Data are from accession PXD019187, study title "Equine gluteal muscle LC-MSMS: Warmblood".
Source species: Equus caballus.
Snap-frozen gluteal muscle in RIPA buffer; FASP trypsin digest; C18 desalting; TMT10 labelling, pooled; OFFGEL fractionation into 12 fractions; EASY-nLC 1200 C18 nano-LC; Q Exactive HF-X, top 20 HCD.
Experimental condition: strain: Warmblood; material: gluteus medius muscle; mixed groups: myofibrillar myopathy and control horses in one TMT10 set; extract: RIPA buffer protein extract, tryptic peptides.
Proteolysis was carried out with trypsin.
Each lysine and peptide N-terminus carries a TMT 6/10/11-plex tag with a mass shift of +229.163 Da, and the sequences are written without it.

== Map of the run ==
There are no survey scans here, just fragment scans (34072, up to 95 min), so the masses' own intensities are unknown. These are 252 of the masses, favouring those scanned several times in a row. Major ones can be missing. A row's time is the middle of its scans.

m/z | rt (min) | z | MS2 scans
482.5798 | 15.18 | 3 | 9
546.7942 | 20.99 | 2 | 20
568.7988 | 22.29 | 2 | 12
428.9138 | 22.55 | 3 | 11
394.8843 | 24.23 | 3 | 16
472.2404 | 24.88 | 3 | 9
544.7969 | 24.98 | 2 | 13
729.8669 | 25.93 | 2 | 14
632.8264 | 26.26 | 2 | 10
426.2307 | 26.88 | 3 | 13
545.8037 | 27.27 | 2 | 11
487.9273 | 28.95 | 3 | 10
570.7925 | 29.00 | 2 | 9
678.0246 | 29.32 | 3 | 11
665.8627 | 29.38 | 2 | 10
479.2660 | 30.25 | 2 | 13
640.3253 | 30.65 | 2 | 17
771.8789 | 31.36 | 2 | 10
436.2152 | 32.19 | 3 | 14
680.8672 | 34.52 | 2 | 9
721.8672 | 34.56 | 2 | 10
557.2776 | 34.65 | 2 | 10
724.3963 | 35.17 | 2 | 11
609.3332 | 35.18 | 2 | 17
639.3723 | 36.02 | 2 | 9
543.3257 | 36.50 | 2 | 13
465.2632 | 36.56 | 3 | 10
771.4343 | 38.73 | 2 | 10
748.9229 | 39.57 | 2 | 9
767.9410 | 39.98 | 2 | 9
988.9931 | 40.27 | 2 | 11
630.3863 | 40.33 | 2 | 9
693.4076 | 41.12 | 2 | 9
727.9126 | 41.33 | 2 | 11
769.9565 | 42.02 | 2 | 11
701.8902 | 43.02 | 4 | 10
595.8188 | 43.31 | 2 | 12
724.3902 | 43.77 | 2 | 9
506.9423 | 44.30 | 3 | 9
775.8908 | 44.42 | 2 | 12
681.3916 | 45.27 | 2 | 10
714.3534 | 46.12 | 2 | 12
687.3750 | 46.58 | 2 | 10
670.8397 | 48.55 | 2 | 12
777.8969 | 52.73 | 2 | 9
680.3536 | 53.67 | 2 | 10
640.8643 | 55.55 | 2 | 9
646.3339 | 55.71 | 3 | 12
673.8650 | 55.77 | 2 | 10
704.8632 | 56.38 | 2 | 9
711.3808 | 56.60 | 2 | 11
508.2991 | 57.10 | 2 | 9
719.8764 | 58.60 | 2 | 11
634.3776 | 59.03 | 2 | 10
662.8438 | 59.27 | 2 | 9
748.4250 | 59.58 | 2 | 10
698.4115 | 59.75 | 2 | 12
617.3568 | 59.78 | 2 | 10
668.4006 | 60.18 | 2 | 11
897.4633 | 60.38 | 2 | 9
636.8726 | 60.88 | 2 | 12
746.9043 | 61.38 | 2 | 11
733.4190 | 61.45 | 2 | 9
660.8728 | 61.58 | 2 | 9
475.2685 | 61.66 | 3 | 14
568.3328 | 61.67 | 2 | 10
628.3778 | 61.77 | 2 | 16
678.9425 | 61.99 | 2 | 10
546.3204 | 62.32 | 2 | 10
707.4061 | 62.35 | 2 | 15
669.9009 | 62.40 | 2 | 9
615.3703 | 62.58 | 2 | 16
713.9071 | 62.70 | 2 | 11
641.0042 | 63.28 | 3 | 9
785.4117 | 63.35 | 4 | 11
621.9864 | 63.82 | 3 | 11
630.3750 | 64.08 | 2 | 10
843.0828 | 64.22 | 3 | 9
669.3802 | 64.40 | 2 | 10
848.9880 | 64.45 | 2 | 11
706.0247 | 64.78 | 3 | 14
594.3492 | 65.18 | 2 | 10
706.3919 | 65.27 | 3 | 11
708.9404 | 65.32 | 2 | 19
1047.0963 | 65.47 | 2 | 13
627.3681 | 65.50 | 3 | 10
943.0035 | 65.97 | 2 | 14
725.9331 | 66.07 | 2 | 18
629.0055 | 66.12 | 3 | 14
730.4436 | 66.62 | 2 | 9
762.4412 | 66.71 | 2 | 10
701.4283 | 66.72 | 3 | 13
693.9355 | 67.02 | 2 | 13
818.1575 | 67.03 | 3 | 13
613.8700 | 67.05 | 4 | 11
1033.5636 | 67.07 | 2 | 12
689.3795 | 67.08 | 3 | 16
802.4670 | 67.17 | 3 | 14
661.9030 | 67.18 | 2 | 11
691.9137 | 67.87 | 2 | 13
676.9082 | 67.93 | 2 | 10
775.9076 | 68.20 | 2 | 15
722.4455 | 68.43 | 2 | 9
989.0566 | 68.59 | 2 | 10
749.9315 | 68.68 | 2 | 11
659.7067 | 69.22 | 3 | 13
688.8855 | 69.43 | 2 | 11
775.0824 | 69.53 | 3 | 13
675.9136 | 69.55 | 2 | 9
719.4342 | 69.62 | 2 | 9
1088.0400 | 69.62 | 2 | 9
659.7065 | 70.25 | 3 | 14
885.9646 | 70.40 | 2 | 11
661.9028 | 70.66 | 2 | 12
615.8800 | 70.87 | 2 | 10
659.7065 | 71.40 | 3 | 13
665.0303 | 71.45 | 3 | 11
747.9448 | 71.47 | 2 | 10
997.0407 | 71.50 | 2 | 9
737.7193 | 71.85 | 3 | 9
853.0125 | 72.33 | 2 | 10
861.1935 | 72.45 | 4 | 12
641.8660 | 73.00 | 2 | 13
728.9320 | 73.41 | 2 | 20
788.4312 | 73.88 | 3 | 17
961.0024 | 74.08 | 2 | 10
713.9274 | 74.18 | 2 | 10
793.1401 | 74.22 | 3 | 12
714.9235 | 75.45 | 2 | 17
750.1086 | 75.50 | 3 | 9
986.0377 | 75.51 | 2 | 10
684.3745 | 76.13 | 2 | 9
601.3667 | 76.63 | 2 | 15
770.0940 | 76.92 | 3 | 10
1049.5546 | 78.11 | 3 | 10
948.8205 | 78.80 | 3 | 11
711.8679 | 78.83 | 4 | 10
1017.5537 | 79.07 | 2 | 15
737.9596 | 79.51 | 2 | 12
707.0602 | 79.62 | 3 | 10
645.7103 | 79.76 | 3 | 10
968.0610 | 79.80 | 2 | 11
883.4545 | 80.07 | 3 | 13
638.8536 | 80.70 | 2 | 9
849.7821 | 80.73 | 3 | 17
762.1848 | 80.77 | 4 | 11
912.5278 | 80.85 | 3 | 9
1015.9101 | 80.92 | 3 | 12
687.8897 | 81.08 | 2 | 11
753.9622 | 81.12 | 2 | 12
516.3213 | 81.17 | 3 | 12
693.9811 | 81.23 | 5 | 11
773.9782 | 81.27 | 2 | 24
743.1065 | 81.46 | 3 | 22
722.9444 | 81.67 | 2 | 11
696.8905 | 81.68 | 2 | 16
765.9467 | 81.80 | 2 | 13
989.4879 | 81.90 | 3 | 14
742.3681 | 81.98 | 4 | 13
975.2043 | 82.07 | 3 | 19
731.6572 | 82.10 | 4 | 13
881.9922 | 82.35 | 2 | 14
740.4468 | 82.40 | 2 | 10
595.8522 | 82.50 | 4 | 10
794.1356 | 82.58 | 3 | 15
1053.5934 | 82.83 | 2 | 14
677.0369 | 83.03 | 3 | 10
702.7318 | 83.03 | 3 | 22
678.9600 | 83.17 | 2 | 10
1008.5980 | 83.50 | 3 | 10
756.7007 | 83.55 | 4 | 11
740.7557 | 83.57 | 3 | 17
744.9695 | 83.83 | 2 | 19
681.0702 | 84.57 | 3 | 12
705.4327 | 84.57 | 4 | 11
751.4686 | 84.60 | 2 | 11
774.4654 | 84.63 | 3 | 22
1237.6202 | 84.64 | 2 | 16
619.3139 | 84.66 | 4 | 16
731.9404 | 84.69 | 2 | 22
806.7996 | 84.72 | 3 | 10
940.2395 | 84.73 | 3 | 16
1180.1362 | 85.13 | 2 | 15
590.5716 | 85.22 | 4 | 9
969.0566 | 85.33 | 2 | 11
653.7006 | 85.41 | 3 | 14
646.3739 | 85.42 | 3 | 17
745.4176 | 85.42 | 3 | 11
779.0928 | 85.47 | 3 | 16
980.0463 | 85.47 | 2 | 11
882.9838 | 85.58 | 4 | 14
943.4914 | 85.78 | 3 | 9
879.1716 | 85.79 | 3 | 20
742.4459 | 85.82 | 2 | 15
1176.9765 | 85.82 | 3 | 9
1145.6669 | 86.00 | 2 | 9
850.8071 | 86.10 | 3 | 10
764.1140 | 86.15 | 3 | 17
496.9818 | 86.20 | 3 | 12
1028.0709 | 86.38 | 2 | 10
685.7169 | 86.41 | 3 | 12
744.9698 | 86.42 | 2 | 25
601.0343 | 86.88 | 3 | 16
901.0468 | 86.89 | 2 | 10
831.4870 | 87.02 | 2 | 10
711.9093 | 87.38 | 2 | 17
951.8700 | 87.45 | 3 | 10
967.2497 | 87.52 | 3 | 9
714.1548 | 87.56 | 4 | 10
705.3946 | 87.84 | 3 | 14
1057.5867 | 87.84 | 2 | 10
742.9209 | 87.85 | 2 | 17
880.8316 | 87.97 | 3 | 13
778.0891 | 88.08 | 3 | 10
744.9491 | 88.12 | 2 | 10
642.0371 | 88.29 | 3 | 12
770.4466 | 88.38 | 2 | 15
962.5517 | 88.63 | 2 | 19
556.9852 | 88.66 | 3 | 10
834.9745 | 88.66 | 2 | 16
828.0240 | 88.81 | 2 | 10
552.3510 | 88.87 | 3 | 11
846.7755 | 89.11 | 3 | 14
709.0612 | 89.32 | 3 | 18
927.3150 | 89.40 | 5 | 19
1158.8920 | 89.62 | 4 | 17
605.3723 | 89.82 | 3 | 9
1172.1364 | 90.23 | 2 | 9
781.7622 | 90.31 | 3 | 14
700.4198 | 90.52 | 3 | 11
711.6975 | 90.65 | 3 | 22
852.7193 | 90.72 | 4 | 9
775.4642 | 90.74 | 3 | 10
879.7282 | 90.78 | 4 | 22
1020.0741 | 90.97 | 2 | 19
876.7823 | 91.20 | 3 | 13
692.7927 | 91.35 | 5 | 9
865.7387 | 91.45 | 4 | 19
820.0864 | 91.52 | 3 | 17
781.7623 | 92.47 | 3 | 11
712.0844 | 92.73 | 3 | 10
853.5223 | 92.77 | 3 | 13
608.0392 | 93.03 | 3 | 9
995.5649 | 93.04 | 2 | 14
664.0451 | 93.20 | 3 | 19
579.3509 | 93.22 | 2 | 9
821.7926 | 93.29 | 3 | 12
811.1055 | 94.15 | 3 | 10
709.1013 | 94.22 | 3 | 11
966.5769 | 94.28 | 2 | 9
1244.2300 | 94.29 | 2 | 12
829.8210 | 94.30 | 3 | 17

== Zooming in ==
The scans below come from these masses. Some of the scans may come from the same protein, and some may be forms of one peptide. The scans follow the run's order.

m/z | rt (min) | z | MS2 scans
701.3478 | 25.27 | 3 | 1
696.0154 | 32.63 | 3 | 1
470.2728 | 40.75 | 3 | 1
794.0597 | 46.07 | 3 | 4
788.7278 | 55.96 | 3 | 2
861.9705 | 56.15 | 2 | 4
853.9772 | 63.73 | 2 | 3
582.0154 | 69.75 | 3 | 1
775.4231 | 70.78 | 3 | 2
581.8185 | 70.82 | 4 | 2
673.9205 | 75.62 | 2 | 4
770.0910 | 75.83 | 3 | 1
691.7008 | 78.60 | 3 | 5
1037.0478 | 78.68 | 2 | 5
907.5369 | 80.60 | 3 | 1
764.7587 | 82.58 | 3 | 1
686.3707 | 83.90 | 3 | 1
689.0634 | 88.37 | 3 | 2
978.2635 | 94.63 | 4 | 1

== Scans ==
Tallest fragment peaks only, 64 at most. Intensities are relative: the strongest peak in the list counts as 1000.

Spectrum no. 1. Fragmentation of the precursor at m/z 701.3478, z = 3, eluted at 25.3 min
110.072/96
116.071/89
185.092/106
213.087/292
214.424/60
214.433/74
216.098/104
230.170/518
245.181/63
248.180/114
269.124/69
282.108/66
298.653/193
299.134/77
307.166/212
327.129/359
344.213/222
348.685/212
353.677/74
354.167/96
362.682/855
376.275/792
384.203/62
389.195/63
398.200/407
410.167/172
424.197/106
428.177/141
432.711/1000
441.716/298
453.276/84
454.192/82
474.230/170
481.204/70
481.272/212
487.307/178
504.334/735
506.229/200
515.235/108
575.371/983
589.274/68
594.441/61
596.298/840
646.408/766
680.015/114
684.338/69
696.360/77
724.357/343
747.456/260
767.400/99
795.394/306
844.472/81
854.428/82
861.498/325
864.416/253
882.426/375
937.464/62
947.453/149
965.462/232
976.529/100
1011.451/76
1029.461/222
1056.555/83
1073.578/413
What each peak is:
m/z 376.275: y1 +K
m/z 504.334: y2 +Q
m/z 575.371: y3 +A
m/z 646.408: y4 +A
m/z 747.456: y5 +T
m/z 861.498: y6 +N
m/z 976.529: y7 +D
m/z 1073.578: y8 +P
m/z 344.213: b1 +N
m/z 481.272: b2 +H
m/z 596.298: b3 +D
m/z 298.653: b3^2
m/z 724.357: b4 +Q
m/z 362.682: b4^2
m/z 795.394: b5 +A
m/z 398.200: b5^2
m/z 882.426: b6 +S
m/z 441.716: b6^2
m/z 1029.461: b7 +M[Oxidation]
m/z 515.235: b7^2
m/z 487.307: y2-NH3
m/z 844.472: y6-NH3
m/z 1056.555: y8-NH3
m/z 353.677: b4-H2O^2
m/z 354.167: b4-NH3^2
m/z 389.195: b5-H2O^2
m/z 864.416: b6-H2O
m/z 432.711: b6-H2O^2
m/z 965.462: b7-CH4SO
m/z 1011.451: b7-H2O
m/z 506.229: b7-H2O^2
m/z 453.276: a2
m/z 696.360: a4
m/z 767.400: a5
m/z 854.428: a6
m/z 680.015: parent-CH4SO^3
m/z 185.092: int PD-CO
m/z 213.087: int PD
m/z 216.098: int NT
m/z 327.129: int PDN
m/z 428.177: int PDNT
m/z 110.072: imm(H)
m/z 230.170: cleaved tag
Proposed peptide: NHDQASM[Oxidation]PDNTAAQK (prob. 99%)

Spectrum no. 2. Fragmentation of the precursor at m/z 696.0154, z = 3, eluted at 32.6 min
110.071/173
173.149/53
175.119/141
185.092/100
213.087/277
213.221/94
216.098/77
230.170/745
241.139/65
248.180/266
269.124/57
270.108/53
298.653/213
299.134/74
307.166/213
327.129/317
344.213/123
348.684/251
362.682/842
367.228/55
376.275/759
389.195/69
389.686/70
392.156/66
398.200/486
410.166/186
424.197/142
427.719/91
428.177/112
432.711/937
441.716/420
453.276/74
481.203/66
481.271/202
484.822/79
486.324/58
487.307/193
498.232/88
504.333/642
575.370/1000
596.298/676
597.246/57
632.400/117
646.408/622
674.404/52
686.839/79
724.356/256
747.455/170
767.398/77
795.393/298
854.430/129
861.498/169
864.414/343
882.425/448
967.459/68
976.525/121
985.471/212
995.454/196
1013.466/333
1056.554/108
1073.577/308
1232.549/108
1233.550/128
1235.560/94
Compared with scan 1, the neutral mass is about 16.00 Da lighter. Recurring here: that scan's y1, y2, y3, y4, y5, y6, y7 and y8. Shifted by that mass: scan 1's b7 to 1013.466.
What each peak is:
m/z 376.275: y1 +K
m/z 504.333: y2 +Q
m/z 575.370: y3 +A
m/z 646.408: y4 +A
m/z 747.455: y5 +T
m/z 861.498: y6 +N
m/z 976.525: y7 +D
m/z 1073.577: y8 +P
m/z 344.213: b1 +N
m/z 481.271: b2 +H
m/z 241.139: b2^2
m/z 596.298: b3 +D
m/z 298.653: b3^2
m/z 724.356: b4 +Q
m/z 362.682: b4^2
m/z 795.393: b5 +A
m/z 398.200: b5^2
m/z 882.425: b6 +S
m/z 441.716: b6^2
m/z 1013.466: b7 +M
m/z 486.324: y2-H2O
m/z 487.307: y2-NH3
m/z 1056.554: y8-NH3
m/z 389.195: b5-H2O^2
m/z 389.686: b5-NH3^2
m/z 864.414: b6-H2O
m/z 432.711: b6-H2O^2
m/z 995.454: b7-H2O
m/z 498.232: b7-H2O^2
m/z 453.276: a2
m/z 767.398: a5
m/z 854.430: a6
m/z 985.471: a7
m/z 185.092: int PD-CO
m/z 213.087: int PD
m/z 216.098: int NT
m/z 327.129: int PDN
m/z 428.177: int PDNT
m/z 110.071: imm(H)
m/z 230.170: cleaved tag
Proposed peptide: NHDQASMPDNTAAQK (prob. 99%)

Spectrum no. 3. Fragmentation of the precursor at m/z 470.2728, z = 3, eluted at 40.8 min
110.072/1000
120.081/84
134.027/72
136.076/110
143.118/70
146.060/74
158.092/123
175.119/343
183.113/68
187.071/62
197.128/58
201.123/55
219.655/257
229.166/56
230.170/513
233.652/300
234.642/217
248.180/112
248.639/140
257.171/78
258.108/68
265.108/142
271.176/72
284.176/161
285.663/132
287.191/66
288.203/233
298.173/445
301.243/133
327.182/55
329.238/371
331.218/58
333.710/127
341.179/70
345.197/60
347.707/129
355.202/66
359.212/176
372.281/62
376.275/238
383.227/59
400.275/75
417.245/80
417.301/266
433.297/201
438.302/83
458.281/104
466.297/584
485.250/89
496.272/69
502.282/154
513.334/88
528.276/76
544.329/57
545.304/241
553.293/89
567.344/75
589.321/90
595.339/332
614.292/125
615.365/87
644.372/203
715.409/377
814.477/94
What each peak is:
m/z 175.119: y1 +R
m/z 288.203: y2 +L
m/z 417.245: y3 +E
m/z 545.304: y4 +Q
m/z 644.372: y5 +V
m/z 715.409: y6 +A
m/z 814.477: y7 +V
m/z 329.238: b1 +V
m/z 466.297: b2 +H
m/z 233.652: b2^2
m/z 595.339: b3 +E
m/z 298.173: b3^2
m/z 347.707: b4^2 +V
m/z 383.227: b5^2 +A
m/z 158.092: y1-NH3
m/z 271.176: y2-NH3
m/z 528.276: y4-NH3
m/z 301.243: a1
m/z 438.302: a2
m/z 567.344: a3
m/z 258.108: int QE
m/z 110.072: imm(H)
m/z 230.170: cleaved tag
Proposed peptide: VHEVAVQELR (prob. 99%)

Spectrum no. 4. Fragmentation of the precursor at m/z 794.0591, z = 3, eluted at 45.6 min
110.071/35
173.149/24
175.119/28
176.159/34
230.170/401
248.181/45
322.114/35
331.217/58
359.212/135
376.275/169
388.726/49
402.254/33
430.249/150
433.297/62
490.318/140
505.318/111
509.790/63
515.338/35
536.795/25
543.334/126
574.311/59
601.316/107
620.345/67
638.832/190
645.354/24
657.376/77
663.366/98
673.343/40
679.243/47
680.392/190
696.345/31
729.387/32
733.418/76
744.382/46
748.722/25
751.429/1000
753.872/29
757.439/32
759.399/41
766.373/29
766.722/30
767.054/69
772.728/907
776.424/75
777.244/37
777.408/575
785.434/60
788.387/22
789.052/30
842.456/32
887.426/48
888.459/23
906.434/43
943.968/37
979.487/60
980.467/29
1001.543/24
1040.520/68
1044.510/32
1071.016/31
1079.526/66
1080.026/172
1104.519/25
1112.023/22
What each peak is:
m/z 376.275: y1 +K
m/z 505.318: y2 +E
m/z 620.345: y3 +D
m/z 388.726: y4^2 +R
m/z 509.790: y6^2 +LE
m/z 574.311: y7^2 +E
m/z 638.832: y8^2 +E
m/z 696.345: y9^2 +D
m/z 359.212: b1 +E
m/z 430.249: b2 +A
m/z 543.334: b3 +I
m/z 657.376: b4 +N
m/z 785.434: b5 +Q
m/z 842.456: b6 +G
m/z 1104.519: b8 +M[Oxidation]D
m/z 888.459: y5-NH3
m/z 1001.543: y6-NH3
m/z 1040.520: b8-CH4SO
m/z 331.217: a1
m/z 402.254: a2
m/z 515.338: a3
m/z 757.439: a5
m/z 772.728: parent-CH4SO^3
m/z 788.387: parent-NH3^3
m/z 230.170: cleaved tag
Proposed peptide: EAINQGM[Oxidation]DEELERDEK (prob. 99%)

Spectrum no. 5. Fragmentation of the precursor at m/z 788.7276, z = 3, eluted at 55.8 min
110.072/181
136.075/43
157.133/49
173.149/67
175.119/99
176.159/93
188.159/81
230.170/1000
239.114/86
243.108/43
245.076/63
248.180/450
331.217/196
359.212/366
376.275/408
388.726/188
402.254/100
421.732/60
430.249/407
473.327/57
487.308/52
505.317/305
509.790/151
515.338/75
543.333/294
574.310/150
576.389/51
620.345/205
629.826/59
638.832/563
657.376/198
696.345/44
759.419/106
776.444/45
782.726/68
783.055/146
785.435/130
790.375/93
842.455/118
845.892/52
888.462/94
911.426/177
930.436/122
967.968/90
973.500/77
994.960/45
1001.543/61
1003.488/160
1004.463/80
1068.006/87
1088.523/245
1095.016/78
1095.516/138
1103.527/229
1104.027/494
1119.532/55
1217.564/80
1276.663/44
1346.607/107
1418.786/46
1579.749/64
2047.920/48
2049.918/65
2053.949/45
Compared with scan 4, the neutral mass is about 15.99 Da lighter. Recurring here: scan 4's y1, y2, y3, y4^2, y6^2, y7^2, y8^2 and y9^2. Moved by the same mass: scan 4's b8 to 1088.523.
What each peak is:
m/z 376.275: y1 +K
m/z 505.317: y2 +E
m/z 620.345: y3 +D
m/z 776.444: y4 +R
m/z 388.726: y4^2
m/z 509.790: y6^2 +LE
m/z 574.310: y7^2 +E
m/z 1276.663: y8 +E
m/z 638.832: y8^2
m/z 696.345: y9^2 +D
m/z 1579.749: y11 +GM
m/z 790.375: y11^2
m/z 911.426: y13^2 +NQ
m/z 967.968: y14^2 +I
m/z 1003.488: y15^2 +A
m/z 359.212: b1 +E
m/z 430.249: b2 +A
m/z 543.333: b3 +I
m/z 657.376: b4 +N
m/z 785.435: b5 +Q
m/z 842.455: b6 +G
m/z 973.500: b7 +M
m/z 1088.523: b8 +D
m/z 1217.564: b9 +E
m/z 1346.607: b10 +E
m/z 930.436: b14^2
m/z 994.960: b15^2 +E
m/z 487.308: y2-H2O
m/z 759.419: y4-NH3
m/z 888.462: y5-NH3
m/z 1001.543: y6-NH3
m/z 629.826: y8-H2O^2
m/z 845.892: y12-NH3^2
m/z 331.217: a1
m/z 402.254: a2
m/z 515.338: a3
m/z 782.726: parent-H2O^3
m/z 783.055: parent-NH3^3
m/z 243.108: int NQ
m/z 245.076: int DE
m/z 230.170: cleaved tag
Proposed peptide: EAINQGMDEELERDEK (prob. 99%)

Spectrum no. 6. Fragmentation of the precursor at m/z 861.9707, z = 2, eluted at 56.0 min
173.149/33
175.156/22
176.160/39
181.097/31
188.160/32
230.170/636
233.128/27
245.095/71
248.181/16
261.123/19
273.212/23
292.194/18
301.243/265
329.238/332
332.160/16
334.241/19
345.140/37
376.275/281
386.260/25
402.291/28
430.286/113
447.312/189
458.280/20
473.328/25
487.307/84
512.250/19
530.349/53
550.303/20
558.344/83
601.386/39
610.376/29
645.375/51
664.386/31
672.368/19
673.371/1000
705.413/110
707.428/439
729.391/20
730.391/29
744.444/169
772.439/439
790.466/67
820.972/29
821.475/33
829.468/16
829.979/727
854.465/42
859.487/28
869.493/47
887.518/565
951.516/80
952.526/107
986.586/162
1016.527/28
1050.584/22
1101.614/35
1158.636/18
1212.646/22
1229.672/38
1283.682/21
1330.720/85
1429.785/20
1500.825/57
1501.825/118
What each peak is:
m/z 376.275: y1 +K
m/z 447.312: y2 +A
m/z 610.376: y3 +Y
m/z 707.428: y4 +P
m/z 854.465: y5 +M[Oxidation]
m/z 951.516: y6 +P
m/z 1050.584: y7 +V
m/z 329.238: b1 +V
m/z 430.286: b2 +T
m/z 487.307: b3 +G
m/z 558.344: b4 +A
m/z 673.371: b5 +D
m/z 772.439: b6 +V
m/z 869.493: b7 +P
m/z 1016.527: b8 +M[Oxidation]
m/z 790.466: y5-CH4SO
m/z 887.518: y6-CH4SO
m/z 986.586: y7-CH4SO
m/z 1101.614: y8-CH4SO
m/z 1229.672: y10-CH4SO
m/z 1330.720: y11-CH4SO
m/z 952.526: b8-CH4SO
m/z 1212.646: b10-CH4SO
m/z 1283.682: b11-CH4SO
m/z 301.243: a1
m/z 402.291: a2
m/z 530.349: a4
m/z 645.375: a5
m/z 744.444: a6
m/z 829.979: parent-CH4SO^2
m/z 233.128: int PY-CO
m/z 245.095: int PM[Oxidation]
m/z 261.123: int PY
m/z 332.160: int PYA
m/z 345.140: int TGAD
m/z 230.170: cleaved tag
Proposed peptide: VTGADVPM[Oxidation]PYAK (prob. 99%)

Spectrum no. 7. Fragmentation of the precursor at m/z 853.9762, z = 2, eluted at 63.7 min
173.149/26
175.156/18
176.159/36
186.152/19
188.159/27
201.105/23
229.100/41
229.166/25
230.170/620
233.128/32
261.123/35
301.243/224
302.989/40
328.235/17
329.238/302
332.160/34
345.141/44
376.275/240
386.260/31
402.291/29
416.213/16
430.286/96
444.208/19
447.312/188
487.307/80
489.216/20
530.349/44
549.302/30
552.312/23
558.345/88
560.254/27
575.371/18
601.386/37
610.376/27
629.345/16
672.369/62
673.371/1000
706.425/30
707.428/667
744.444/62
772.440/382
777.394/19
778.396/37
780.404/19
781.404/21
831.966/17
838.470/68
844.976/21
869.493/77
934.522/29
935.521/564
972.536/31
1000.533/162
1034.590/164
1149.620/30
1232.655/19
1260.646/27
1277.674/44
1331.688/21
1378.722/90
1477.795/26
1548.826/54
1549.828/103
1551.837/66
Relative to scan 6, this peptide measures about 15.99 Da lighter. Shared peaks include that scan's b4, b5, b6, b7, y1, y2, y3 and y4. Shifted by that mass: that scan's b8 to 1000.533, y5 to 838.470, y6 to 935.521, y7 to 1034.590.
What each peak is:
m/z 376.275: y1 +K
m/z 447.312: y2 +A
m/z 610.376: y3 +Y
m/z 707.428: y4 +P
m/z 838.470: y5 +M
m/z 935.521: y6 +P
m/z 1034.590: y7 +V
m/z 1149.620: y8 +D
m/z 1277.674: y10 +GA
m/z 1378.722: y11 +T
m/z 329.238: b1 +V
m/z 430.286: b2 +T
m/z 487.307: b3 +G
m/z 558.345: b4 +A
m/z 673.371: b5 +D
m/z 772.440: b6 +V
m/z 869.493: b7 +P
m/z 1000.533: b8 +M
m/z 1260.646: b10 +PY
m/z 1331.688: b11 +A
m/z 301.243: a1
m/z 402.291: a2
m/z 530.349: a4
m/z 744.444: a6
m/z 972.536: a8
m/z 1232.655: a10
m/z 844.976: parent-H2O^2
m/z 201.105: int PM-CO
m/z 229.100: int PM
m/z 233.128: int PY-CO
m/z 261.123: int PY
m/z 332.160: int PYA
m/z 345.141: int TGAD
m/z 489.216: int PMPY
m/z 560.254: int PMPYA
m/z 230.170: cleaved tag
Proposed peptide: VTGADVPMPYAK (prob. 99%)

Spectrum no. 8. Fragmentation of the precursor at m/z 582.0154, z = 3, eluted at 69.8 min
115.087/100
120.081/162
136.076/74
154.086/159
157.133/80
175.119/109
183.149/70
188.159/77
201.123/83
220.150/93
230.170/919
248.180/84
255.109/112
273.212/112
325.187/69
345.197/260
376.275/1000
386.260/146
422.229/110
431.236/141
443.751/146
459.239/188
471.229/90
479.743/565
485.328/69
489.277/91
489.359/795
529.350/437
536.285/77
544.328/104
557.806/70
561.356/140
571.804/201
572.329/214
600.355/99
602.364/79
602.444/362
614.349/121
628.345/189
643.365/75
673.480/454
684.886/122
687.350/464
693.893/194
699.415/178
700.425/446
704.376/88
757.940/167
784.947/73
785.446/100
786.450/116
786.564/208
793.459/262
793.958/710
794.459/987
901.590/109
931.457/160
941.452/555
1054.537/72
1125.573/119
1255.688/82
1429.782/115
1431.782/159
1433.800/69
What each peak is:
m/z 376.275: y1 +K
m/z 489.359: y2 +L
m/z 602.444: y3 +L
m/z 673.480: y4 +A
m/z 786.564: y5 +I
m/z 901.590: y6 +D
m/z 529.350: y7^2 +R
m/z 700.425: y10^2 +NLD
m/z 345.197: b1 +D
m/z 459.239: b2 +N
m/z 572.329: b3 +L
m/z 687.350: b4 +D
m/z 422.229: b5^2 +R
m/z 479.743: b6^2 +D
m/z 536.285: b7^2 +I
m/z 571.804: b8^2 +A
m/z 1255.688: b9 +L
m/z 628.345: b9^2
m/z 684.886: b10^2 +L
m/z 941.452: b6-NH3
m/z 471.229: b6-NH3^2
m/z 1054.537: b7-NH3
m/z 1125.573: b8-NH3
m/z 544.328: a3
m/z 230.170: cleaved tag
Proposed peptide: DNLDRDIALLK (prob. 99%)

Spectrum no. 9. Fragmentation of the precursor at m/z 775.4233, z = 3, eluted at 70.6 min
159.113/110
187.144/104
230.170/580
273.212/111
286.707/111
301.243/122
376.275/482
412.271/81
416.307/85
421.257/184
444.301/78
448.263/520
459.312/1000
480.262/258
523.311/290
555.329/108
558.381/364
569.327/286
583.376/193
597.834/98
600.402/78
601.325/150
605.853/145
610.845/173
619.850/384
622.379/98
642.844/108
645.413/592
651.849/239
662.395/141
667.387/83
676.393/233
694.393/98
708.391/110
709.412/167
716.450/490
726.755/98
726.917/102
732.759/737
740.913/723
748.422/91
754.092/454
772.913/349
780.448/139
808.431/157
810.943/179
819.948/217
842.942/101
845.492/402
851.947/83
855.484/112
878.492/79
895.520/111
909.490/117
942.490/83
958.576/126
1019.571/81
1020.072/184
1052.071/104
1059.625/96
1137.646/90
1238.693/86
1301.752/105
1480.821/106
What each peak is:
m/z 376.275: y1 +K
m/z 523.311: y2 +M[Oxidation]
m/z 622.379: y3 +V
m/z 709.412: y4 +S
m/z 780.448: y5 +A
m/z 909.490: y6 +E
m/z 444.301: b2 +TI
m/z 600.402: b3 +R
m/z 480.262: b6^2 +PM[Oxidation]D
m/z 601.325: b8^2 +IE
m/z 651.849: b9^2 +T
m/z 708.391: b10^2 +I
m/z 772.913: b11^2 +E
m/z 808.431: b12^2 +A
m/z 851.947: b13^2 +S
m/z 459.312: y2-CH4SO
m/z 558.381: y3-CH4SO
m/z 645.413: y4-CH4SO
m/z 716.450: y5-CH4SO
m/z 845.492: y6-CH4SO
m/z 958.576: y7-CH4SO
m/z 1059.625: y8-CH4SO
m/z 1301.752: y10-CH4SO
m/z 583.376: b3-NH3
m/z 895.520: b6-CH4SO
m/z 942.490: b6-NH3
m/z 1137.646: b8-CH4SO
m/z 1238.693: b9-CH4SO
m/z 642.844: b9-H2O^2
m/z 1480.821: b11-CH4SO
m/z 842.942: b13-H2O^2
m/z 416.307: a2
m/z 754.092: parent-CH4SO^3
m/z 230.170: cleaved tag
Proposed peptide: TIRPM[Oxidation]DIETIEASVM[Oxidation]K (prob. 99%)

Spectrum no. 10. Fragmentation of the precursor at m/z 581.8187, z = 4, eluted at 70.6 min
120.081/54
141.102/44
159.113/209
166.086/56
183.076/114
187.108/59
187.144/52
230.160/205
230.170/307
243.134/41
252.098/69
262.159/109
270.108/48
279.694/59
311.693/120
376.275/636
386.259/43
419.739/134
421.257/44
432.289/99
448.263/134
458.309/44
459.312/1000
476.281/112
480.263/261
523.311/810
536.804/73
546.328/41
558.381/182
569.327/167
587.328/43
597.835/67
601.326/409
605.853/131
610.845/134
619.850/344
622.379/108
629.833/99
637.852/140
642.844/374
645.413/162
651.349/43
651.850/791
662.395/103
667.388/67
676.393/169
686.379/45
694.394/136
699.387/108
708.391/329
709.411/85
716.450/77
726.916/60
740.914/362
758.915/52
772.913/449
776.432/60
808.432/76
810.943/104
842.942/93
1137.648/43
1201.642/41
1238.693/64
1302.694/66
Same neutral mass as scan 9, at another charge and at about the same time. Recurring here: scan 9's b9^2, b10^2, b11^2, b12^2, y1, y2, y3 and y4.
What each peak is:
m/z 376.275: y1 +K
m/z 523.311: y2 +M[Oxidation]
m/z 262.159: y2^2
m/z 622.379: y3 +V
m/z 311.693: y3^2
m/z 709.411: y4 +S
m/z 480.263: b6^2
m/z 536.804: b7^2 +I
m/z 1201.642: b8 +E
m/z 601.326: b8^2
m/z 1302.694: b9 +T
m/z 651.850: b9^2
m/z 708.391: b10^2 +I
m/z 772.913: b11^2 +E
m/z 808.432: b12^2 +A
m/z 459.312: y2-CH4SO
m/z 230.160: y2-CH4SO^2
m/z 558.381: y3-CH4SO
m/z 279.694: y3-CH4SO^2
m/z 645.413: y4-CH4SO
m/z 716.450: y5-CH4SO
m/z 1137.648: b8-CH4SO
m/z 1238.693: b9-CH4SO
m/z 642.844: b9-H2O^2
m/z 699.387: b10-H2O^2
m/z 842.942: b13-H2O^2
m/z 159.113: int SV-CO
m/z 187.108: int SV
m/z 243.134: int IE
m/z 230.170: cleaved tag
Proposed peptide: TIRPM[Oxidation]DIETIEASVM[Oxidation]K (prob. 99%)

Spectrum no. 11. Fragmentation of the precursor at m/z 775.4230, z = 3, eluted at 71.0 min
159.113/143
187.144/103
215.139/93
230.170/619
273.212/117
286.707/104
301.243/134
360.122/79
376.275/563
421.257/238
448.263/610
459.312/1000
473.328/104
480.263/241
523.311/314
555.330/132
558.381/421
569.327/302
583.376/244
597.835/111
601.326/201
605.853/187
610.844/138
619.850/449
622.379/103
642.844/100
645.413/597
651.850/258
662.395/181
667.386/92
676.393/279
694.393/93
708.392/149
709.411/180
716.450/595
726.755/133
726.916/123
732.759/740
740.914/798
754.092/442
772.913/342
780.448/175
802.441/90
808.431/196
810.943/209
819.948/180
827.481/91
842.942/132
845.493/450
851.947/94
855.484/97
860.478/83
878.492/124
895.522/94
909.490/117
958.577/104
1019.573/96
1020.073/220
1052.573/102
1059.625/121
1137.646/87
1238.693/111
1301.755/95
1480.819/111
Same precursor as scan 9 and at about the same time. Recurring here: scan 9's b12^2, b13^2, y1, y2, y3, y4, y5 and y6.
What each peak is:
m/z 376.275: y1 +K
m/z 523.311: y2 +M[Oxidation]
m/z 622.379: y3 +V
m/z 709.411: y4 +S
m/z 780.448: y5 +A
m/z 909.490: y6 +E
m/z 480.263: b6^2
m/z 601.326: b8^2 +IE
m/z 651.850: b9^2 +T
m/z 708.392: b10^2 +I
m/z 772.913: b11^2 +E
m/z 808.431: b12^2 +A
m/z 851.947: b13^2 +S
m/z 459.312: y2-CH4SO
m/z 558.381: y3-CH4SO
m/z 645.413: y4-CH4SO
m/z 716.450: y5-CH4SO
m/z 845.493: y6-CH4SO
m/z 958.577: y7-CH4SO
m/z 1059.625: y8-CH4SO
m/z 1301.755: y10-CH4SO
m/z 583.376: b3-NH3
m/z 895.522: b6-CH4SO
m/z 1137.646: b8-CH4SO
m/z 1238.693: b9-CH4SO
m/z 642.844: b9-H2O^2
m/z 1480.819: b11-CH4SO
m/z 842.942: b13-H2O^2
m/z 754.092: parent-CH4SO^3
m/z 360.122: int PM[Oxidation]D
m/z 230.170: cleaved tag
Proposed peptide: TIRPM[Oxidation]DIETIEASVM[Oxidation]K (prob. 99%)

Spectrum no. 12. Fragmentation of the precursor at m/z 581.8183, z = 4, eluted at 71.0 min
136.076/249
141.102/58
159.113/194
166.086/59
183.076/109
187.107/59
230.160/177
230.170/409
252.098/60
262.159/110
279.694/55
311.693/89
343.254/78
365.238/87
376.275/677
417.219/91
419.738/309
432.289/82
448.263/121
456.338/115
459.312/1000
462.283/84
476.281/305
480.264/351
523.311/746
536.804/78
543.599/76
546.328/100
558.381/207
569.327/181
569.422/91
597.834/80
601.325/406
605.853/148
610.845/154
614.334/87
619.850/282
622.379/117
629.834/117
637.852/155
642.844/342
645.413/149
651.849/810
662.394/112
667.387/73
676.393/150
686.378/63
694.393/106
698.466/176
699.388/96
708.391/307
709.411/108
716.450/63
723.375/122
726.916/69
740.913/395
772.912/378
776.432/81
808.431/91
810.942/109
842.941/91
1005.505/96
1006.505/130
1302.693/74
The same precursor as scan 10 and at about the same time. Shared peaks include scan 10's b11^2, b12^2, y1, y2, y2^2, y3, y3^2 and y4.
What each peak is:
m/z 376.275: y1 +K
m/z 523.311: y2 +M[Oxidation]
m/z 262.159: y2^2
m/z 622.379: y3 +V
m/z 311.693: y3^2
m/z 709.411: y4 +S
m/z 480.264: b6^2
m/z 536.804: b7^2 +I
m/z 601.325: b8^2 +E
m/z 1302.693: b9 +T
m/z 651.849: b9^2
m/z 708.391: b10^2 +I
m/z 772.912: b11^2 +E
m/z 808.431: b12^2 +A
m/z 459.312: y2-CH4SO
m/z 230.160: y2-CH4SO^2
m/z 558.381: y3-CH4SO
m/z 279.694: y3-CH4SO^2
m/z 645.413: y4-CH4SO
m/z 716.450: y5-CH4SO
m/z 642.844: b9-H2O^2
m/z 699.388: b10-H2O^2
m/z 842.941: b13-H2O^2
m/z 159.113: int SV-CO
m/z 187.107: int SV
m/z 230.170: cleaved tag
Proposed peptide: TIRPM[Oxidation]DIETIEASVM[Oxidation]K (prob. 99%)

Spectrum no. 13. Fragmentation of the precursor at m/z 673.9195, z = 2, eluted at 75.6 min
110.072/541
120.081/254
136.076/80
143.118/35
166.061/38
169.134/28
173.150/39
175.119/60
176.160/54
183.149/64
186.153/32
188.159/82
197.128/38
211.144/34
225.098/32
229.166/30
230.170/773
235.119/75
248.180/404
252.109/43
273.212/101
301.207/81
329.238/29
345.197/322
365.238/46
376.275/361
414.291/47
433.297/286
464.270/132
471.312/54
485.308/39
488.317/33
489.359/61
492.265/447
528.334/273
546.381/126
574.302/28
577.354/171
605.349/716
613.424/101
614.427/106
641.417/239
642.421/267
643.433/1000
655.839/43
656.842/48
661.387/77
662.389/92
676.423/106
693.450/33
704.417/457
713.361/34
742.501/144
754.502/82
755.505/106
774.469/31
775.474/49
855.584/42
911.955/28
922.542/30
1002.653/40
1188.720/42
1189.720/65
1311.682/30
What each peak is:
m/z 376.275: y1 +K
m/z 433.297: y2 +G
m/z 546.381: y3 +I
m/z 643.433: y4 +P
m/z 742.501: y5 +V
m/z 855.584: y6 +L
m/z 1002.653: y7 +F
m/z 345.197: b1 +D
m/z 492.265: b2 +F
m/z 605.349: b3 +L
m/z 704.417: b4 +V
m/z 464.270: a2
m/z 577.354: a3
m/z 676.423: a4
m/z 169.134: int VP-CO
m/z 183.149: int PI-CO
m/z 197.128: int VP
m/z 211.144: int PI
m/z 120.081: imm(F)
m/z 230.170: cleaved tag
Proposed peptide: DFLVPIGK (prob. 99%)

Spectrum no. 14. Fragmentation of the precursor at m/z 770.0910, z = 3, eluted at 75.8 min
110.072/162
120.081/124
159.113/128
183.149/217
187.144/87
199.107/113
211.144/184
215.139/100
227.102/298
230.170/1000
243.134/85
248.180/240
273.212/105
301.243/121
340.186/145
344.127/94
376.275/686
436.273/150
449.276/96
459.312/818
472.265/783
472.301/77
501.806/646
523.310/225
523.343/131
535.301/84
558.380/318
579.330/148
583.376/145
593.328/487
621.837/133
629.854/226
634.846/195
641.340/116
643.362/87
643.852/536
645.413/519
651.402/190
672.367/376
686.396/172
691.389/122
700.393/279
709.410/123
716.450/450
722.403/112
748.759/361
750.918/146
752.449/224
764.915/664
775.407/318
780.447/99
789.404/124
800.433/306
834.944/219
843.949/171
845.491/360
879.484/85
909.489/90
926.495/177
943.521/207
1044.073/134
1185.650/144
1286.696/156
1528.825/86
Against scan 12, the neutral mass is about 15.99 Da lighter. Shared peaks include that scan's y1, y2 and y4. Moved by the same mass, divided by the ion's charge: that scan's b6^2 to 472.265, b8^2 to 593.328, b9 to 1286.696, b9^2 to 643.852, b10^2 to 700.393.
What each peak is:
m/z 376.275: y1 +K
m/z 523.310: y2 +M[Oxidation]
m/z 709.410: y4 +SV
m/z 780.447: y5 +A
m/z 909.489: y6 +E
m/z 943.521: b6
m/z 472.265: b6^2
m/z 1185.650: b8 +IE
m/z 593.328: b8^2
m/z 1286.696: b9 +T
m/z 643.852: b9^2
m/z 700.393: b10^2 +I
m/z 1528.825: b11 +E
m/z 764.915: b11^2
m/z 800.433: b12^2 +A
m/z 843.949: b13^2 +S
m/z 459.312: y2-CH4SO
m/z 558.380: y3-CH4SO
m/z 645.413: y4-CH4SO
m/z 716.450: y5-CH4SO
m/z 845.491: y6-CH4SO
m/z 583.376: b3-NH3
m/z 926.495: b6-NH3
m/z 634.846: b9-H2O^2
m/z 834.944: b13-H2O^2
m/z 748.759: parent-CH4SO^3
m/z 344.127: int PMD
m/z 230.170: cleaved tag
Proposed peptide: TIRPMDIETIEASVM[Oxidation]K (prob. 99%)

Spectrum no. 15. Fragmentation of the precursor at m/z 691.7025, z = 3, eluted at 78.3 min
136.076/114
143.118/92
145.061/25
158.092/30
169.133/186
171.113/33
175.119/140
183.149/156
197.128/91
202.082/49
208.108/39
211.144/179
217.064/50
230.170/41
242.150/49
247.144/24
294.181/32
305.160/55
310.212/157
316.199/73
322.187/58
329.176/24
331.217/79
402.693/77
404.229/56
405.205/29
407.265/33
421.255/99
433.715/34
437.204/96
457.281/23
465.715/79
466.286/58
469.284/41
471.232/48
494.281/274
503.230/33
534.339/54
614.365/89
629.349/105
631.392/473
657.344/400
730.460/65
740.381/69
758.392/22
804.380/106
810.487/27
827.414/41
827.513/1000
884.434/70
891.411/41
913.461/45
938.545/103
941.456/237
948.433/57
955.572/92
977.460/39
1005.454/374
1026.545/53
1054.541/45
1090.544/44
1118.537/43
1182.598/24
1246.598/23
What each peak is:
m/z 175.119: y1 +R
m/z 322.187: y2 +F
m/z 421.255: y3 +V
m/z 534.339: y4 +I
m/z 631.392: y5 +P
m/z 316.199: y5^2
m/z 730.460: y6 +V
m/z 827.513: y7 +P
m/z 955.572: y8 +Q
m/z 331.217: b1 +T
m/z 494.281: b2 +Y
m/z 657.344: b3 +Y
m/z 804.380: b4 +M[Oxidation]
m/z 891.411: b5 +S
m/z 948.433: b6 +G
m/z 1005.454: b7 +G
m/z 1118.537: b8 +L
m/z 1246.598: b9 +Q
m/z 158.092: y1-NH3
m/z 305.160: y2-NH3
m/z 404.229: y3-NH3
m/z 614.365: y5-NH3
m/z 810.487: y7-NH3
m/z 938.545: y8-NH3
m/z 740.381: b4-CH4SO
m/z 827.414: b5-CH4SO
m/z 884.434: b6-CH4SO
m/z 941.456: b7-CH4SO
m/z 1054.541: b8-CH4SO
m/z 1182.598: b9-CH4SO
m/z 466.286: a2
m/z 629.349: a3
m/z 977.460: a7
m/z 1090.544: a8
m/z 143.118: int GL-CO
m/z 145.061: int SG
m/z 169.133: int PV-CO
m/z 171.113: int GL
m/z 183.149: int PI-CO
m/z 197.128: int PV
m/z 202.082: int SGG
m/z 211.144: int PI
m/z 242.150: int LQ
m/z 247.144: int VF
m/z 294.181: int PVP
m/z 310.212: int VPI
m/z 407.265: int PVPI
m/z 457.281: int PIVF
m/z 136.076: imm(Y)
m/z 230.170: cleaved tag
Proposed peptide: TYYM[Oxidation]SGGLQPVPIVFR (prob. 99%)

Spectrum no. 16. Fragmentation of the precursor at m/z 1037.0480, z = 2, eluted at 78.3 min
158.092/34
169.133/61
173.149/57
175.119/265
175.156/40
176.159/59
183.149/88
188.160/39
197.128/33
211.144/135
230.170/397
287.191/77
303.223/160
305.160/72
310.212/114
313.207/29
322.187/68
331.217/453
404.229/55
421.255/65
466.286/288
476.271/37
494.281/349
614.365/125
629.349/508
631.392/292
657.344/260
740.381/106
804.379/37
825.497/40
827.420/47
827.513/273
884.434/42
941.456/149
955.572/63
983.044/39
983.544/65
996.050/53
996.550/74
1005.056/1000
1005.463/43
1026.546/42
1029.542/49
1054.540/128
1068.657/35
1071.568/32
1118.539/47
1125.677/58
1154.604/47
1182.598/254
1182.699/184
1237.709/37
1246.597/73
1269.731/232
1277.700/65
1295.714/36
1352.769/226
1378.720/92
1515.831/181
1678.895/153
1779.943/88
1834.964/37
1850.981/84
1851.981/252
Same neutral mass as scan 15, at another charge and at about the same time. The peaks in common include scan 15's b8, b9, y1, y2, y3, y5, y7 and y8.
What each peak is:
m/z 175.119: y1 +R
m/z 322.187: y2 +F
m/z 421.255: y3 +V
m/z 631.392: y5 +PI
m/z 827.513: y7 +PV
m/z 955.572: y8 +Q
m/z 1068.657: y9 +L
m/z 1125.677: y10 +G
m/z 1182.699: y11 +G
m/z 1269.731: y12 +S
m/z 331.217: b1 +T
m/z 494.281: b2 +Y
m/z 657.344: b3 +Y
m/z 804.379: b4 +M[Oxidation]
m/z 1005.463: b7 +SGG
m/z 1118.539: b8 +L
m/z 1246.597: b9 +Q
m/z 158.092: y1-NH3
m/z 305.160: y2-NH3
m/z 404.229: y3-NH3
m/z 614.365: y5-NH3
m/z 1352.769: y13-CH4SO
m/z 1515.831: y14-CH4SO
m/z 1678.895: y15-CH4SO
m/z 476.271: b2-H2O
m/z 740.381: b4-CH4SO
m/z 884.434: b6-CH4SO
m/z 941.456: b7-CH4SO
m/z 1054.540: b8-CH4SO
m/z 1182.598: b9-CH4SO
m/z 1378.720: b11-CH4SO
m/z 303.223: a1
m/z 466.286: a2
m/z 629.349: a3
m/z 1005.056: parent-CH4SO^2
m/z 169.133: int PV-CO
m/z 183.149: int PI-CO
m/z 197.128: int PV
m/z 211.144: int PI
m/z 310.212: int VPI
m/z 230.170: cleaved tag
Proposed peptide: TYYM[Oxidation]SGGLQPVPIVFR (prob. 99%)

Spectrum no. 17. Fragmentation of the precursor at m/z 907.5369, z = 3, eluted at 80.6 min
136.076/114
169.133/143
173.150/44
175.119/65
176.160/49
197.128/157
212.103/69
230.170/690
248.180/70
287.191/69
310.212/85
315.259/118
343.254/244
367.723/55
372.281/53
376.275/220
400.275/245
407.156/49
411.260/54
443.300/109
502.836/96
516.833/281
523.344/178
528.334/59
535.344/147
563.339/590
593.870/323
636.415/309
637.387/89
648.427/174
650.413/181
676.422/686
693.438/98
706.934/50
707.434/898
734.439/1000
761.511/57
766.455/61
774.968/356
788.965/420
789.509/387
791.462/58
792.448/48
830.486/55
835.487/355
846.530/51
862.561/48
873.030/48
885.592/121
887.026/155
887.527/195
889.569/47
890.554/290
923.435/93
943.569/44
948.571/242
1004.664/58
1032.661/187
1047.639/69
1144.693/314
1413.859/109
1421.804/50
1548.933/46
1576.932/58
What each peak is:
m/z 376.275: y1 +K
m/z 523.344: y2 +F
m/z 637.387: y3 +N
m/z 734.439: y4 +P
m/z 367.723: y4^2
m/z 835.487: y5 +T
m/z 948.571: y6 +L
m/z 1047.639: y7 +V
m/z 1144.693: y8 +P
m/z 1421.804: y10 +NY
m/z 287.191: b1 +G
m/z 400.275: b2 +I
m/z 528.334: b3 +Q
m/z 885.592: b4 +K
m/z 443.300: b4^2
m/z 1032.661: b5 +F
m/z 516.833: b5^2
m/z 593.870: b7^2 +PG
m/z 650.413: b8^2 +I
m/z 1413.859: b9 +N
m/z 707.434: b9^2
m/z 1576.932: b10 +Y
m/z 788.965: b10^2
m/z 887.026: b12^2 +PV
m/z 943.569: b13^2 +L
m/z 372.281: a2
m/z 1004.664: a5
m/z 1548.933: a10
m/z 169.133: int PV-CO
m/z 197.128: int PV
m/z 212.103: int PN
m/z 310.212: int PVL
m/z 411.260: int PVLT
m/z 136.076: imm(Y)
m/z 230.170: cleaved tag
m/z 887.527: b12^2 iso1
Proposed peptide: GIQKFPGINYPVLTPNFK (prob. 99%)

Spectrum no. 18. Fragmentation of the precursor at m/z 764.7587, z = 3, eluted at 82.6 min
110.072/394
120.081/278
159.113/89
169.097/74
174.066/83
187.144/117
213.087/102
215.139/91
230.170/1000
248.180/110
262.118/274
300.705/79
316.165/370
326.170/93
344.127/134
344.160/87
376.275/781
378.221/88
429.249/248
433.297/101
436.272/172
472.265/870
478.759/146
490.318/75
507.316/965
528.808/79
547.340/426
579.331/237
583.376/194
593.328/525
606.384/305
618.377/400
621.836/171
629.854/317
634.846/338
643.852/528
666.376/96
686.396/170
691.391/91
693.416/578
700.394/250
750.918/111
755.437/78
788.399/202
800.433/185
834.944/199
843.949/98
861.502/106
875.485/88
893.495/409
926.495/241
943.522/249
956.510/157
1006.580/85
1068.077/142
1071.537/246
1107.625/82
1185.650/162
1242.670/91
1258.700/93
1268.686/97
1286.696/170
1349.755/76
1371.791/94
Relative to scan 14, this peptide measures about 16.00 Da lighter. Shared peaks include that scan's b8, b8^2, b9, b9^2, b10^2, b12^2, b13^2 and y1. Moved by the same mass: that scan's y2 to 507.316, y4 to 693.416, y6 to 893.495.
What each peak is:
m/z 376.275: y1 +K
m/z 507.316: y2 +M
m/z 606.384: y3 +V
m/z 693.416: y4 +S
m/z 893.495: y6 +EA
m/z 1006.580: y7 +I
m/z 1107.625: y8 +T
m/z 1349.755: y10 +IE
m/z 300.705: b3^2 +TIR
m/z 943.522: b6 +PMD
m/z 472.265: b6^2
m/z 528.808: b7^2 +I
m/z 1185.650: b8 +E
m/z 593.328: b8^2
m/z 1286.696: b9 +T
m/z 643.852: b9^2
m/z 700.394: b10^2 +I
m/z 800.433: b12^2 +EA
m/z 843.949: b13^2 +S
m/z 875.485: y6-H2O
m/z 666.376: y10-H2O^2
m/z 583.376: b3-NH3
m/z 926.495: b6-NH3
m/z 1268.686: b9-H2O
m/z 634.846: b9-H2O^2
m/z 691.391: b10-H2O^2
m/z 834.944: b13-H2O^2
m/z 1258.700: a9
m/z 187.144: int TI-CO
m/z 215.139: int TI
m/z 344.127: int PMD
m/z 230.170: cleaved tag
Proposed peptide: TIRPMDIETIEASVMK (prob. 99%)

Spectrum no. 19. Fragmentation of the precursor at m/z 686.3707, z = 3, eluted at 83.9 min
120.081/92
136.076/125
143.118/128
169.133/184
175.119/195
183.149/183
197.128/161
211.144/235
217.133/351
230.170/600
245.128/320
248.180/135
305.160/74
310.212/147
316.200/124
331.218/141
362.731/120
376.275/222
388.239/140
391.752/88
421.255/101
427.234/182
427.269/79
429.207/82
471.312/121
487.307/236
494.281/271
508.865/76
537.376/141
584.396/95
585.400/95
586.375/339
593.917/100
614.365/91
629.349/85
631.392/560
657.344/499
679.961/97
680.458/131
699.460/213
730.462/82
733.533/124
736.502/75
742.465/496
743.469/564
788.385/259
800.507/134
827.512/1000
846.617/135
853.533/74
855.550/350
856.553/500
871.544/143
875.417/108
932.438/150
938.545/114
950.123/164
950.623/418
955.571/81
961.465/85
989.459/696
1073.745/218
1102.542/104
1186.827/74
Compared with scan 16, this peptide measures about 15.99 Da lighter. Recurring here: scan 16's b1, b2, b3, y1, y3, y5, y7 and y8. Shifted by that mass: scan 16's b4 to 788.385, b7 to 989.459, b8 to 1102.542.
What each peak is:
m/z 175.119: y1 +R
m/z 421.255: y3 +VF
m/z 631.392: y5 +PI
m/z 316.200: y5^2
m/z 730.462: y6 +V
m/z 827.512: y7 +P
m/z 955.571: y8 +Q
m/z 331.218: b1 +T
m/z 494.281: b2 +Y
m/z 657.344: b3 +Y
m/z 788.385: b4 +M
m/z 875.417: b5 +S
m/z 932.438: b6 +G
m/z 989.459: b7 +G
m/z 1102.542: b8 +L
m/z 305.160: y2-NH3
m/z 614.365: y5-NH3
m/z 938.545: y8-NH3
m/z 629.349: a3
m/z 961.465: a7
m/z 310.212: int VPI
m/z 120.081: imm(F)
m/z 136.076: imm(Y)
m/z 230.170: cleaved tag
Proposed peptide: TYYMSGGLQPVPIVFR (prob. 99%)

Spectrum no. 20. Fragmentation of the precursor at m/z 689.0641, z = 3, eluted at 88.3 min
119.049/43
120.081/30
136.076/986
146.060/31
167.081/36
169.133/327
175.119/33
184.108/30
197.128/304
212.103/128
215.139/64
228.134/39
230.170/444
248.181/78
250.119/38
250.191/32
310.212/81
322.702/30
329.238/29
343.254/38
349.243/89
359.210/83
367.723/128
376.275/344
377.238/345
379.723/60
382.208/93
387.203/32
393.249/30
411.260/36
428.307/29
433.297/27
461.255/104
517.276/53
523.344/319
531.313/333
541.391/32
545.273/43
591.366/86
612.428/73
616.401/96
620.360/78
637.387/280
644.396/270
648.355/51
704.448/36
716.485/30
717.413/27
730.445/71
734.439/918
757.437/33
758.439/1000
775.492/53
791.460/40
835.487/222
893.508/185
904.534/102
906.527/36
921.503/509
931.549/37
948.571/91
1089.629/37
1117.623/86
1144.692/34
Compared with scan 17, the neutral mass is about 655.42 Da lighter. Recurring here: scan 17's y1, y2, y3, y4, y4^2, y5, y6 and y8. Moved by the same mass: scan 17's b5 to 377.238 (b1 here), b9 to 758.439 (b5 here), b10 to 921.503 (b6 here).
What each peak is:
m/z 376.275: y1 +K
m/z 523.344: y2 +F
m/z 637.387: y3 +N
m/z 734.439: y4 +P
m/z 367.723: y4^2
m/z 835.487: y5 +T
m/z 948.571: y6 +L
m/z 1144.692: y8 +PV
m/z 377.238: b1 +F
m/z 531.313: b3 +PG
m/z 644.396: b4 +I
m/z 758.439: b5 +N
m/z 921.503: b6 +Y
m/z 1117.623: b8 +PV
m/z 620.360: y3-NH3
m/z 717.413: y4-NH3
m/z 359.210: y4-NH3^2
m/z 931.549: y6-NH3
m/z 349.243: a1
m/z 616.401: a4
m/z 730.445: a5
m/z 893.508: a6
m/z 1089.629: a8
m/z 169.133: int PV-CO
m/z 184.108: int PN-CO
m/z 197.128: int PV
m/z 212.103: int PN
m/z 215.139: int LT
m/z 228.134: int IN
m/z 310.212: int PVL
m/z 382.208: int PGIN
m/z 411.260: int PVLT
m/z 545.273: int PGINY
m/z 120.081: imm(F)
m/z 136.076: imm(Y)
m/z 230.170: cleaved tag
Proposed peptide: FPGINYPVLTPNFK (prob. 99%)

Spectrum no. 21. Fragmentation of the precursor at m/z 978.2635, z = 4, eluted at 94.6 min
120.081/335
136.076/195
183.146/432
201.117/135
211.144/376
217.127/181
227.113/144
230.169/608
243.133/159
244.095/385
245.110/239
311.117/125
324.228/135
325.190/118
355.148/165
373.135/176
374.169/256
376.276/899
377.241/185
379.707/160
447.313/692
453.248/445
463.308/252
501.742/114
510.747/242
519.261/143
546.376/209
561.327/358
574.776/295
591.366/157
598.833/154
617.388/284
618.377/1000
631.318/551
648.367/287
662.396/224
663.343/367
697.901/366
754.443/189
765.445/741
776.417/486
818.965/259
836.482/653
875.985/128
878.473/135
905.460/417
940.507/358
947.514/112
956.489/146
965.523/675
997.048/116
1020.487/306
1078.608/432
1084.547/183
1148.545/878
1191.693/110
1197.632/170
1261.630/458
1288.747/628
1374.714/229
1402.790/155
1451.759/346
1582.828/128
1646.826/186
What each peak is:
m/z 376.276: y1 +K
m/z 463.308: y2 +S
m/z 591.366: y3 +Q
m/z 878.473: y6 +SEA
m/z 1451.759: y11
m/z 598.833: b9^2
m/z 648.367: b10^2 +V
m/z 697.901: b11^2 +V
m/z 754.443: b12^2 +L
m/z 818.965: b13^2 +E
m/z 875.985: b14^2 +N
m/z 940.507: b15^2 +E
m/z 997.048: b16^2 +L
m/z 373.135: int ENE
m/z 374.169: int PFE
m/z 120.081: imm(F)
m/z 136.076: imm(Y)
m/z 230.169: cleaved tag
Proposed peptide: SAIRDNNPVVVLENELM[Oxidation]YGVPFELSSEAQSK (prob. 99%)

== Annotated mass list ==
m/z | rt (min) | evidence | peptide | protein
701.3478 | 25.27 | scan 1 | NHDQASM[Oxidation]PDNTAAQK | MYH14
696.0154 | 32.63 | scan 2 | NHDQASMPDNTAAQK | MYH14
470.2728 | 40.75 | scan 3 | VHEVAVQELR | MYH14
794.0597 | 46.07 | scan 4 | EAINQGM[Oxidation]DEELERDEK | PDHB
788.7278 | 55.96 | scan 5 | EAINQGMDEELERDEK | PDHB
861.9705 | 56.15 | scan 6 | VTGADVPM[Oxidation]PYAK | PDHB
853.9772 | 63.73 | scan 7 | VTGADVPMPYAK | PDHB
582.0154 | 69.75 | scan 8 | DNLDRDIALLK | Prothrombin (F7BFJ1)
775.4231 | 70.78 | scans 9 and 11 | TIRPM[Oxidation]DIETIEASVM[Oxidation]K | PDHB
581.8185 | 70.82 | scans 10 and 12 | TIRPM[Oxidation]DIETIEASVM[Oxidation]K | PDHB
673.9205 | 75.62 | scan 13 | DFLVPIGK | PDHB
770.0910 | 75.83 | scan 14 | TIRPMDIETIEASVM[Oxidation]K | PDHB
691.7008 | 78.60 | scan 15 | TYYM[Oxidation]SGGLQPVPIVFR | PDHB
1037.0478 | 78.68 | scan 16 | TYYM[Oxidation]SGGLQPVPIVFR | PDHB
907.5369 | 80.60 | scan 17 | GIQKFPGINYPVLTPNFK | HMGCL
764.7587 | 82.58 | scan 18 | TIRPMDIETIEASVMK | PDHB
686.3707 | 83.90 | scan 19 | TYYMSGGLQPVPIVFR | PDHB
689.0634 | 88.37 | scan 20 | FPGINYPVLTPNFK | HMGCL
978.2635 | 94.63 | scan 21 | SAIRDNNPVVVLENELM[Oxidation]YGVPFELSSEAQSK | PDHB

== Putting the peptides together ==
- Scans 1, 2 and 3: 2 peptides of Myosin heavy chain 14 (MYH14, A0A9L0STC4). These scans cover residues 471-485 and 1292-1301 of its 2081 residues.
- Scans 4, 5, 6, 7, 9, 10, 11, 12, 13, 14, 15, 16, 18, 19 and 21: 6 peptides of Pyruvate dehydrogenase E1 component subunit beta (PDHB, A0A9L0THY9). These scans cover residues 35-50, 128-143, 187-225, 268-283 and 323-334 of its 357 residues.
- Scans 17 and 20: 2 peptides of Hydroxymethylglutaryl-CoA lyase, mitochondrial (HMGCL, A0A3Q2HV64). These scans cover residues 94-111 of its 325 residues.